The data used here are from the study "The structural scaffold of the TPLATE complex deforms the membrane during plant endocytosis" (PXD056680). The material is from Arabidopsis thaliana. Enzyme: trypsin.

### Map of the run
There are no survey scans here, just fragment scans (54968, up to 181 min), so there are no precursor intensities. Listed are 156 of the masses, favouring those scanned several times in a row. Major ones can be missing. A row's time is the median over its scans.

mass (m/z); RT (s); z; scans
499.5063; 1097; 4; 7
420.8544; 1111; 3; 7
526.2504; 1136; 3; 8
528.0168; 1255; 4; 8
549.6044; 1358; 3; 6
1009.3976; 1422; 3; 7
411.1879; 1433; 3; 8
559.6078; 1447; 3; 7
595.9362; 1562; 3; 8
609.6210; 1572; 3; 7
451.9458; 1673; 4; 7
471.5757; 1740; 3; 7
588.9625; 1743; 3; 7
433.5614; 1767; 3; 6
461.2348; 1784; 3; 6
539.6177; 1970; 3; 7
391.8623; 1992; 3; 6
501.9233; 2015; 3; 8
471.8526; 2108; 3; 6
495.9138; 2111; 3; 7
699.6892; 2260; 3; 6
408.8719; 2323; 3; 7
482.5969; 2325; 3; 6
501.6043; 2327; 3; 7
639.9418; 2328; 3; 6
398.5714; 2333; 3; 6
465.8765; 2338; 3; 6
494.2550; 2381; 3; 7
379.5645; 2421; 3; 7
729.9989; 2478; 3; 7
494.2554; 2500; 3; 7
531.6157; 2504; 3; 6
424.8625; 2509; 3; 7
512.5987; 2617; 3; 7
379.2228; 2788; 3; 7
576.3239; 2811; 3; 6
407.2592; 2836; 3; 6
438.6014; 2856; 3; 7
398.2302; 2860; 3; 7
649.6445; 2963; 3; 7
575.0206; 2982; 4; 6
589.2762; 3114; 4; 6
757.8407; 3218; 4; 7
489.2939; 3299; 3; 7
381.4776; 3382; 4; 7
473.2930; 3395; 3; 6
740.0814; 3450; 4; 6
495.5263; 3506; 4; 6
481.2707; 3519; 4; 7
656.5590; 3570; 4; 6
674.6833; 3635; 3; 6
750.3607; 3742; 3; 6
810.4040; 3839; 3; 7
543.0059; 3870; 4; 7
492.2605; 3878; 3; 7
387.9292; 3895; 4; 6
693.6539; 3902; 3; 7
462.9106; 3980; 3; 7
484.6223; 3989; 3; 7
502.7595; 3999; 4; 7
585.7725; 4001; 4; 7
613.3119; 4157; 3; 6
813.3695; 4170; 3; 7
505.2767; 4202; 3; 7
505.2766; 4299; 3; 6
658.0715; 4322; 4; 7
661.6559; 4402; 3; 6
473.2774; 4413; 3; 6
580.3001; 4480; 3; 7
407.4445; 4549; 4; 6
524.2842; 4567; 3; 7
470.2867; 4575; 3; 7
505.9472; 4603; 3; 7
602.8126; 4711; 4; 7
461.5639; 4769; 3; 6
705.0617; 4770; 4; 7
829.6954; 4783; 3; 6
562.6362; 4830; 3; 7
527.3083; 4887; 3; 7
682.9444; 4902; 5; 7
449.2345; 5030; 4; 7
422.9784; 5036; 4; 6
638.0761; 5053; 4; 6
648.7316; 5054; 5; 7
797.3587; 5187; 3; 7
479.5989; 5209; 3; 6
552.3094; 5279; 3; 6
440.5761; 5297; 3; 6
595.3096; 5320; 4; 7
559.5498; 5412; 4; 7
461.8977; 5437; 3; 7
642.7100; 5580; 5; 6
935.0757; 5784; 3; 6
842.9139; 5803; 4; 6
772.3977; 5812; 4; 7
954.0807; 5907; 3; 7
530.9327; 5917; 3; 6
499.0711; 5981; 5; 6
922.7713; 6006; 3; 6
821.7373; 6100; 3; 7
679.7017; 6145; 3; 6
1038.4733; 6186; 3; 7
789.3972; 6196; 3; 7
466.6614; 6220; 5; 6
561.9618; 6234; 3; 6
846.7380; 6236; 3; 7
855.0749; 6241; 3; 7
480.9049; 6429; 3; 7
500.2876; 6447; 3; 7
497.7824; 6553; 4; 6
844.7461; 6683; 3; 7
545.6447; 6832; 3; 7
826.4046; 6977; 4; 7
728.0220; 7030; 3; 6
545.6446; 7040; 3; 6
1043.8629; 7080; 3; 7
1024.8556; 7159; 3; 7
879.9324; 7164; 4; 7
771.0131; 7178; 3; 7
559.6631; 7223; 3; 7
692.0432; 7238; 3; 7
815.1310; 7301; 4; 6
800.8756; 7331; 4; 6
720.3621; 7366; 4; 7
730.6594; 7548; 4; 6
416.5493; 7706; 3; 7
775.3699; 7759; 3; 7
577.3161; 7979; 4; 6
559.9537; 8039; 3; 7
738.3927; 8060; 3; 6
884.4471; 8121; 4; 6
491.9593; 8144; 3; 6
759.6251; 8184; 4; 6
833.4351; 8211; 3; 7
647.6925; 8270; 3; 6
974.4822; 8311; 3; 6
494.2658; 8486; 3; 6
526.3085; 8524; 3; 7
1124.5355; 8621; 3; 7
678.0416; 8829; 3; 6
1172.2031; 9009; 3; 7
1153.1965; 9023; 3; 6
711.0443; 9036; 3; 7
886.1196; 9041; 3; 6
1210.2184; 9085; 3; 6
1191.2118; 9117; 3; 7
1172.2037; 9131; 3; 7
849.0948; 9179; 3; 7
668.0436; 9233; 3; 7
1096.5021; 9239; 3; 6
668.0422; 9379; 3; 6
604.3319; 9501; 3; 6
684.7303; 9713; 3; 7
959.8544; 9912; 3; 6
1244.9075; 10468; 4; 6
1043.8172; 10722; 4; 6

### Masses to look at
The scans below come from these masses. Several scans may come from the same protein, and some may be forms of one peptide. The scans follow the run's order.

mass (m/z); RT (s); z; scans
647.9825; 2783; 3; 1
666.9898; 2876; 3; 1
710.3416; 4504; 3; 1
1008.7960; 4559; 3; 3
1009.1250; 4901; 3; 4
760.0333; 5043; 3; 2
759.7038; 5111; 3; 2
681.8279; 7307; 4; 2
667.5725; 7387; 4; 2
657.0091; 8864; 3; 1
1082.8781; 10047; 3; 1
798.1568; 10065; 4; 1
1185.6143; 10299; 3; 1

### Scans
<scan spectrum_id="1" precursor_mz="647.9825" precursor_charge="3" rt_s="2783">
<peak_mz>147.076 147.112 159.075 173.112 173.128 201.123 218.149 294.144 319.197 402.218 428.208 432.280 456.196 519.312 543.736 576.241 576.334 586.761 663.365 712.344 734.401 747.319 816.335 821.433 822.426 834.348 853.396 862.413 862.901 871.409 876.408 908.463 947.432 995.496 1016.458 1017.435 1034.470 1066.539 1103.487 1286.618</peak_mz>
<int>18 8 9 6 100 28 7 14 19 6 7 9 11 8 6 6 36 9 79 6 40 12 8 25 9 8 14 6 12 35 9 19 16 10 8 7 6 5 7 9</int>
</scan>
Proposed peptide: SLGNFHGYASSSASGSLTAK
Estimated probability: 99%
From: Protein kinase domain-containing protein (At1g16270, A0A5S9UQU0)
What each peak is: 173.128 (a2), 663.365 (y7), 734.401 (y8), 576.334 (y6), 871.409 (y18^2), 201.123 (b2), 821.433 (y9), 319.197 (y3), 908.463 (y10), 947.432 (b9), 862.901 (b18^2), 747.319 (b16-17^2), 456.196 (internal GNFH), 995.496 (y11), 159.075 (internal AS), 432.280 (y4), 1286.618 (y14), 1016.458 (b10-18), 519.312 (y5), 147.112 (y1), 218.149 (y2), 1017.435 (b10-17), 1103.487 (b11-18), 1034.470 (b10), 712.344 (y15^2), 402.218 (y9-18^2), 1066.539 (y12)

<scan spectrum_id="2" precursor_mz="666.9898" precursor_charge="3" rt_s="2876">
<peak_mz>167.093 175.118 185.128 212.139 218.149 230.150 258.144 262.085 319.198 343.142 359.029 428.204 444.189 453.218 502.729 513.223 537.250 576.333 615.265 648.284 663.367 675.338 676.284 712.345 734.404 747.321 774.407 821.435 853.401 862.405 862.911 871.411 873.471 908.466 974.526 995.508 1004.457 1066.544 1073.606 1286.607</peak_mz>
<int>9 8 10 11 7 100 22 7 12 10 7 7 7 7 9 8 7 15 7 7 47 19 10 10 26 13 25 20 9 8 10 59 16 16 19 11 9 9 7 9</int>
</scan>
Compared with scan 1, this peptide measures about 57.02 Da heavier. The peaks in common include that scan's y8, y9, y10, y11, y12, y14, y15^2 and y18^2. Moved by the same mass: scan 1's b2 to 258.144, b9 to 1004.457.
Proposed peptide: (+57.02)-SLGNFHGYASSSASGSLTAK
Estimated probability: 60%
From: Protein kinase domain-containing protein (At1g16270, A0A5S9UQU0), if the peptide is right
What each peak is: 230.150 (a2), 871.411 (y18^2), 663.367 (y7), 734.404 (y8), 258.144 (b2), 821.435 (y9), 908.466 (y10), 576.333 (y6), 319.198 (y3), 995.508 (y11), 712.345 (y15^2), 862.911 (y18-18^2 M+1), 1286.607 (y14), 502.729 (b9^2), 1004.457 (b9), 1066.544 (y12), 862.405 (y18-18^2), 537.250 (b10-18^2), 218.149 (y2)

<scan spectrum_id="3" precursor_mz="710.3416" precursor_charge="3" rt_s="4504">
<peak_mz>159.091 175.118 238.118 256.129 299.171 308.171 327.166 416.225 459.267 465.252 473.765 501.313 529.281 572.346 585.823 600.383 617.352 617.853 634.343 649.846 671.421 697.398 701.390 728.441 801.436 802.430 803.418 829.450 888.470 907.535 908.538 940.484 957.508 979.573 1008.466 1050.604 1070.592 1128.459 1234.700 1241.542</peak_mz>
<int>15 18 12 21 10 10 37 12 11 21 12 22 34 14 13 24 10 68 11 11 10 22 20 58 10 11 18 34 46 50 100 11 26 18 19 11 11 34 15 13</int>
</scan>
Proposed peptide: IGEQFDHGDEIC(+57.02)GAVVNIR
Estimated probability: 90%
From: Eukaryotic translation initiation factor 4E-1 (EIF4E1, O23252)
What each peak is: 728.441 (y7), 888.470 (y8), 1128.459 (b10), 600.383 (y5), 501.313 (y4), 1008.466 (y18^2), 175.118 (y1), 1241.542 (b11), 671.421 (y6)

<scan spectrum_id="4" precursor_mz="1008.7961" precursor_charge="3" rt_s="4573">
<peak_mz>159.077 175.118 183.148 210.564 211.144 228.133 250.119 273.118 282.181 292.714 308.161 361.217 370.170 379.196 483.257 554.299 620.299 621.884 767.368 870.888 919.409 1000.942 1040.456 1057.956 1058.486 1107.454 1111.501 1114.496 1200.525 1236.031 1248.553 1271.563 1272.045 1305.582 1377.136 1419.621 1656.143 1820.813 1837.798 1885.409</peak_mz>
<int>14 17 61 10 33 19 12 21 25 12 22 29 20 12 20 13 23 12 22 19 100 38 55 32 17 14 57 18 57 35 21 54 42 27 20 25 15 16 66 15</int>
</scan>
Proposed peptide: SANPIAAGDINYPTGYNGHAGSEFGSDVSR
Estimated probability: 99%
From: Protein kinase domain-containing protein (At1g16270, A0A5S9UQU0)
What each peak is: 919.409 (y18^2), 1837.798 (y18), 183.148 (internal PI-28), 1200.525 (y23^2), 1111.501 (y11), 1040.456 (y10), 1271.563 (y25^2), 1000.942 (y19^2), 1236.031 (y24^2), 211.144 (internal PI), 1057.956 (y20^2), 361.217 (y3), 1305.582 (y13), 1419.621 (y14), 282.181 (internal PIA), 620.299 (y6), 767.368 (y7), 273.118 (b3), 1248.553 (y12), 483.257 (b5), 370.170 (b4), 870.888 (y17^2), 228.133 (internal IN), 1114.496 (y21^2), 175.118 (y1), 1820.813 (y18-17), 159.077 (b2), 554.299 (b6)

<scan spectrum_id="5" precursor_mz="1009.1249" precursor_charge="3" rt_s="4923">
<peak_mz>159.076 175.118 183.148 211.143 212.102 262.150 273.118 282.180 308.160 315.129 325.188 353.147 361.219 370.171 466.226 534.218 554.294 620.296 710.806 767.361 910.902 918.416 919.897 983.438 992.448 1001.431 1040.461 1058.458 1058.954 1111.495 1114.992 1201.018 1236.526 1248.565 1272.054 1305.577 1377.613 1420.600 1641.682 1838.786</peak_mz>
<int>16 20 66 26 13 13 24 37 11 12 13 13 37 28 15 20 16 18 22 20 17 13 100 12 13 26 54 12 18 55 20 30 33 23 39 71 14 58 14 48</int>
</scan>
Against scan 4, the neutral mass is about 0.99 Da heavier. The peaks in common include scan 4's y1, y3, y6, y7, y10, y11, y12 and y13. Shifted by that mass, divided by the ion's charge: that scan's y14 to 1420.600, y18 to 1838.786, y18^2 to 919.897, y19^2 to 1001.431, y20^2 to 1058.458.
Proposed peptide: SANPIAAGDINYPTGYN(+0.98)GHAGSEFGSDVSR
Estimated probability: 99%
From: Protein kinase domain-containing protein (At1g16270, A0A5S9UQU0)
What each peak is: 919.897 (y18^2), 1305.577 (y13), 183.148 (internal PI-28), 1420.600 (y14), 1111.495 (y11), 1040.461 (y10), 1838.786 (y18), 1272.054 (y25^2), 361.219 (y3), 282.180 (internal PIA), 1236.526 (y24^2), 1201.018 (y23^2), 370.171 (b4), 211.143 (internal PI), 1001.431 (y19^2), 273.118 (b3), 1248.565 (y12), 710.806 (y14^2), 767.361 (y7), 175.118 (y1), 1114.992 (y21^2), 534.218 (internal PTGYN(+0.98)), 1058.954 (y20^2 M+1), 620.296 (y6), 910.902 (y18-18^2), 159.076 (b2), 554.294 (b6), 466.226 (b5-17), 212.102 (internal NP), 325.188 (internal NPI), 918.416 (y27^3), 262.150 (y2), 353.147 (b4-17), 983.438 (y9), 315.129 (internal AAGD), 1058.458 (y20^2)

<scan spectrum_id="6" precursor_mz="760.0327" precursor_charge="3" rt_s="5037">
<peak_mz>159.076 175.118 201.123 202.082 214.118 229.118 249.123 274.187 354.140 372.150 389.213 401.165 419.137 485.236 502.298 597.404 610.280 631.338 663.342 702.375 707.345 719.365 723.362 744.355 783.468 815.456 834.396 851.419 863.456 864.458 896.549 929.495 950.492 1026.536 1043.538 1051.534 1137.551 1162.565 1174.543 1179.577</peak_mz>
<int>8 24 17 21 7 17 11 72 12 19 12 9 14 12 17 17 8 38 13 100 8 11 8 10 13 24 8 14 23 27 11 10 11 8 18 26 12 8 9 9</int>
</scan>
Proposed peptide: SNSTLN(+0.98)GLDSSSANNLAELDVR
Estimated probability: 75%
From: Protein kinase domain-containing protein (At1g16270, A0A5S9UQU0), if the peptide is right
What each peak is: 702.375 (y6), 274.187 (y2), 631.338 (y5), 815.456 (y7), 175.118 (y1), 202.082 (b2), 372.150 (b4-18), 1043.538 (y9), 502.298 (y4), 201.123 (internal LN(+0.98)-28), 229.118 (internal LN(+0.98)), 485.236 (b5-18), 389.213 (y3), 929.495 (y8), 401.165 (internal N(+0.98)GLD), 159.076 (internal SA)

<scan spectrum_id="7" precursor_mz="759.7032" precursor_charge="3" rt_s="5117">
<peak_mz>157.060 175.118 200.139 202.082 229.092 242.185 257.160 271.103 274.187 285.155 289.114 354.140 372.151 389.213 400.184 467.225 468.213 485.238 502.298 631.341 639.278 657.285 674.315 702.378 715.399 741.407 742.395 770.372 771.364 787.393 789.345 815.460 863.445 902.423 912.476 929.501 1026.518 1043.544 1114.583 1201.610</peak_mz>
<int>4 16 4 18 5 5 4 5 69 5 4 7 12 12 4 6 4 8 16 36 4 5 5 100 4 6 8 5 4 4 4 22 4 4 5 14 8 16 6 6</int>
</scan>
Proposed peptide: SNSTLNGLDSSSANNLAELDVR
Estimated probability: 99%
From: Protein kinase domain-containing protein (At1g16270, A0A5S9UQU0)
What each peak is: 702.378 (y6), 274.187 (y2), 631.341 (y5), 815.460 (y7), 202.082 (b2), 1043.544 (y9), 175.118 (y1), 502.298 (y4), 929.501 (y8), 372.151 (b4-18), 389.213 (y3), 485.238 (b5-18), 1026.518 (y9-17), 1114.583 (y10), 1201.610 (y11), 770.372 (b8-17), 657.285 (b7-17), 285.155 (internal LNG), 229.092 (internal NN), 674.315 (b7), 912.476 (y8-17), 271.103 (b3-18), 257.160 (y2-17), 902.423 (b9), 289.114 (b3), 400.184 (internal NGLD), 787.393 (b8)

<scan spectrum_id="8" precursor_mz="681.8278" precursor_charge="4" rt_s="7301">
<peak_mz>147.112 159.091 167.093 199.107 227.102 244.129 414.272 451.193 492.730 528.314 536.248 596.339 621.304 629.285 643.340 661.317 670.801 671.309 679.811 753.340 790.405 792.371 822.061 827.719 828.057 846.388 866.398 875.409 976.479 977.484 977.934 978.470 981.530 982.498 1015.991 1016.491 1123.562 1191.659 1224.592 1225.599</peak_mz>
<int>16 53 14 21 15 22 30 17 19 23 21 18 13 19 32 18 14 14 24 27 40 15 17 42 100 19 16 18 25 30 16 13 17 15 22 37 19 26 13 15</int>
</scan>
Proposed peptide: SGVPESHPLEH(+57.02)SWTFWFDNPAVK
Estimated probability: 55%
Alternative assignments: SGVPESHPLE(+57.02)HSWTFWFDNPAVK, 10%
The fragments leave the site open.
From: Eukaryotic translation initiation factor 4E-1 (EIF4E1, O23252), if the peptide is right
What each peak is, taking the likeliest candidate: 828.057 (y20^3 M+1), 159.091 (imm. W), 827.719 (y20^3), 790.405 (y7), 1016.491 (y16^2 M+1), 643.340 (y6), 414.272 (y4), 977.484 (y8 M+1), 976.479 (y8), 528.314 (y5), 1015.991 (y16^2), 244.129 (b3), 846.388 (y13^2), 1123.562 (y9), 451.193 (internal PESH), 147.112 (y1), 1225.599 (y10 M+1), 792.371 (b14-18^2), 1224.592 (y10)

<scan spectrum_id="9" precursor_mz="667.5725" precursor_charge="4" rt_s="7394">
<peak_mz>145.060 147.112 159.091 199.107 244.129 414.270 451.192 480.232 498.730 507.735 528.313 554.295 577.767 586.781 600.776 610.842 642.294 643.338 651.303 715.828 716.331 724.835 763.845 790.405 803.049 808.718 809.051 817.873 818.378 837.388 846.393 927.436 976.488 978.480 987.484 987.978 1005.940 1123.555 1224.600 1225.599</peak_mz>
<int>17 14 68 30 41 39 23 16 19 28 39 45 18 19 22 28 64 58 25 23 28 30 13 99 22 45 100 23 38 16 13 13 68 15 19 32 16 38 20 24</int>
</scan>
Proposed peptide: SGVPESHPLEHSWTFWFDNPAVK
Estimated probability: 99%
From: Eukaryotic translation initiation factor 4E-1 (EIF4E1, O23252)
What each peak is: 809.051 (y20^3 M+1), 790.405 (y7), 159.091 (imm. W), 976.488 (y8), 643.338 (y6), 808.718 (y20^3), 244.129 (b3), 414.270 (y4), 528.313 (y5), 1123.555 (y9), 987.978 (y16^2 M+1), 1225.599 (y10 M+1), 451.192 (internal PESH), 1224.600 (y10), 987.484 (y16^2), 145.060 (b2), 480.232 (y8-17^2), 837.388 (b15-18^2), 978.480 (y16-18^2), 147.112 (y1), 846.393 (b15^2)

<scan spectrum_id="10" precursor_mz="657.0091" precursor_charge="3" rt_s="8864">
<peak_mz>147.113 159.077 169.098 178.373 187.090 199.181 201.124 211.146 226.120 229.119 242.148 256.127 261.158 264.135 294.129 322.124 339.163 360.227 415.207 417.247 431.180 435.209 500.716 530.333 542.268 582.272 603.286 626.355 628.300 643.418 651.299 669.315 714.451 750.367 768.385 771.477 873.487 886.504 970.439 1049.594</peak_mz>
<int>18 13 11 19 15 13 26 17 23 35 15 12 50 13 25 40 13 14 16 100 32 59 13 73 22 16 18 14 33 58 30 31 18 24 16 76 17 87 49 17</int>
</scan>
Proposed peptide: (+43.01)-MFLFSVSDLDGALLGVNK
Estimated probability: 85%
From: Protein kinase domain-containing protein (At1g16270, A0A5S9UQU0)
What each peak is: 417.247 (y4), 886.504 (y9), 771.477 (y8), 530.333 (y5), 435.209 (b3), 643.418 (y6), 261.158 (y2), 970.439 (b8), 322.124 (b2), 229.119 (internal DL), 431.180 (internal SDLD), 669.315 (b5), 651.299 (b5-18), 201.124 (internal DL-28), 294.129 (a2), 750.367 (b6-18), 714.451 (y7), 147.113 (y1), 582.272 (b4), 768.385 (b6), 360.227 (y3)

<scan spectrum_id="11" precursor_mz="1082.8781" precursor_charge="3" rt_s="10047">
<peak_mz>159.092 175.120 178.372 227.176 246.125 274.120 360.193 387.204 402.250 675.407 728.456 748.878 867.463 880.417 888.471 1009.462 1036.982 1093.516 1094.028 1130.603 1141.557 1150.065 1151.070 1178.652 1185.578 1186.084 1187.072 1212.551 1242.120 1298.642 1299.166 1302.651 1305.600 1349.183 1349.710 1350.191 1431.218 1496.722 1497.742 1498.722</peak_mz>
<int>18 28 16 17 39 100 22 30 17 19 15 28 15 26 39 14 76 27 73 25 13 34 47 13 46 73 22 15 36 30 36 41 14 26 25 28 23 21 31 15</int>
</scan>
Proposed peptide: SWLYTLLALIGEQFDH(+57.02)GDEIC(+57.02)GAVVNIR
Estimated probability: 75%
From: Eukaryotic translation initiation factor 4E-1 (EIF4E1, O23252), if the peptide is right
What each peak is: 274.120 (b2), 1036.982 (y18^2), 1186.084 (y21^2 M+1), 1185.578 (y21^2), 1302.651 (y12), 246.125 (a2), 888.471 (y8), 1242.120 (y22^2), 1150.065 (y20^2), 387.204 (b3), 1298.642 (y23^2), 175.120 (y1), 748.878 (y13^2), 1093.516 (y19^2), 1349.183 (y24^2), 1130.603 (y10), 1496.722 (y13), 159.092 (imm. W), 402.250 (y3), 227.176 (internal LL), 1141.557 (y20-17^2)

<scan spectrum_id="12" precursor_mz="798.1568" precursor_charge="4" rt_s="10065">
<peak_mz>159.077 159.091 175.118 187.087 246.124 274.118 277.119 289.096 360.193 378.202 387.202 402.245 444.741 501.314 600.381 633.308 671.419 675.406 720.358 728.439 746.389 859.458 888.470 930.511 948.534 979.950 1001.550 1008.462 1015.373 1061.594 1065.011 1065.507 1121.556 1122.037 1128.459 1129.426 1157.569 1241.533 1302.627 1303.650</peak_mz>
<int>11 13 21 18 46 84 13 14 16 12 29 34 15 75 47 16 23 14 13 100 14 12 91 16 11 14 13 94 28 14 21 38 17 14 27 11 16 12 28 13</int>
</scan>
Compared with scan 3, the neutral mass is about 1060.60 Da heavier. The peaks in common include scan 3's y1, y4, y5, y6, y7, y8 and y18^2.
Proposed peptide: SWLYTLLALIGEQFDHGDEIC(+57.02)GAVVNIR
Estimated probability: 99%
From: Eukaryotic translation initiation factor 4E-1 (EIF4E1, O23252)
What each peak is: 728.439 (y7), 1008.462 (y18^2), 888.470 (y8), 274.118 (b2), 501.314 (y4), 600.381 (y5), 246.124 (a2), 1065.507 (y19^2 M+1), 402.245 (y3), 387.202 (b3), 671.419 (y6), 1065.011 (y19^2), 175.118 (y1), 1121.556 (y20^2), 930.511 (b8-18), 633.308 (b5-18), 360.193 (internal LYT-18), 444.741 (y8^2), 1061.594 (b9), 746.389 (b6-18), 979.950 (y17^2), 289.096 (internal C(+57.02)GA), 159.091 (imm. W), 1001.550 (y9), 720.358 (y13^2), 378.202 (internal LYT)

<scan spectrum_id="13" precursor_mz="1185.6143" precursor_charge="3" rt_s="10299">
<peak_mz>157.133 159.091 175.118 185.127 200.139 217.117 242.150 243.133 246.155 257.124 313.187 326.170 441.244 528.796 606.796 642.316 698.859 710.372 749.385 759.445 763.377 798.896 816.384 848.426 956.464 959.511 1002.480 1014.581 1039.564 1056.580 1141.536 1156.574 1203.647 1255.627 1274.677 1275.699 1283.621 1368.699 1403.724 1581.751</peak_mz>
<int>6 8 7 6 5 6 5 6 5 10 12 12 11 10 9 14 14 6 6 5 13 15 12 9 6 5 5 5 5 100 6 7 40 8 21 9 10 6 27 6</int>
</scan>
Proposed peptide: ALQQPDYPDLAALEAVLETIEAFPPIVFAGEAR
Estimated probability: 90%
From: Phospho-2-dehydro-3-deoxyheptonate aldolase (At1g22410, Q9SK84)
What each peak is: 1056.580 (y10), 1203.647 (y11), 1403.724 (y13), 1274.677 (y12), 313.187 (b3), 326.170 (internal PDL), 816.384 (b7), 441.244 (b4), 257.124 (internal QQ), 1283.621 (b12), 528.796 (y10^2), 1255.627 (a12), 175.118 (y1), 749.385 (y7), 243.133 (internal LE), 1141.536 (b10), 185.127 (b2), 157.133 (a2), 242.150 (internal LQ), 246.155 (y2), 1039.564 (y10-17)

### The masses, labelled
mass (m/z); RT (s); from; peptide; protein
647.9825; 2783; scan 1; SLGNFHGYASSSASGSLTAK; Protein kinase domain-containing protein (A0A5S9UQU0)
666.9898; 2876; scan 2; (+57.02)-SLGNFHGYASSSASGSLTAK (uncertain); Protein kinase domain-containing protein (A0A5S9UQU0), if the peptide is right
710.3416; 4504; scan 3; IGEQFDHGDEIC(+57.02)GAVVNIR; EIF4E1
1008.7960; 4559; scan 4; SANPIAAGDINYPTGYNGHAGSEFGSDVSR; Protein kinase domain-containing protein (A0A5S9UQU0)
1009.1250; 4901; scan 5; SANPIAAGDINYPTGYN(+0.98)GHAGSEFGSDVSR; Protein kinase domain-containing protein (A0A5S9UQU0)
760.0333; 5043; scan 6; SNSTLN(+0.98)GLDSSSANNLAELDVR (uncertain); Protein kinase domain-containing protein (A0A5S9UQU0), if the peptide is right
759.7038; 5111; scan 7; SNSTLNGLDSSSANNLAELDVR; Protein kinase domain-containing protein (A0A5S9UQU0)
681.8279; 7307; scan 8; SGVPESHPLEH(+57.02)SWTFWFDNPAVK (uncertain); EIF4E1, if the peptide is right
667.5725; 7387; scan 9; SGVPESHPLEHSWTFWFDNPAVK; EIF4E1
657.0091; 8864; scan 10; (+43.01)-MFLFSVSDLDGALLGVNK; Protein kinase domain-containing protein (A0A5S9UQU0)
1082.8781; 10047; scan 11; SWLYTLLALIGEQFDH(+57.02)GDEIC(+57.02)GAVVNIR (uncertain); EIF4E1, if the peptide is right
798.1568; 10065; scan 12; SWLYTLLALIGEQFDHGDEIC(+57.02)GAVVNIR; EIF4E1
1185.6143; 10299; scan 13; ALQQPDYPDLAALEAVLETIEAFPPIVFAGEAR; Phospho-2-dehydro-3-deoxyheptonate aldolase (Q9SK84)

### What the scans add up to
- Scans 1, 4, 5, 7 and 10: 4 peptides of Protein kinase domain-containing protein (At1g16270, A0A5S9UQU0). These scans cover residues 75-104, 145-164, 261-278 and 300-321 of its 1147 residues. Scans 2 and 6 may belong here too.
- Scans 3, 9 and 12: 3 peptides of Eukaryotic translation initiation factor 4E-1 (EIF4E1, O23252). These scans cover residues 54-76 and 151-178 of its 235 residues. Scans 8 and 11 may belong here too.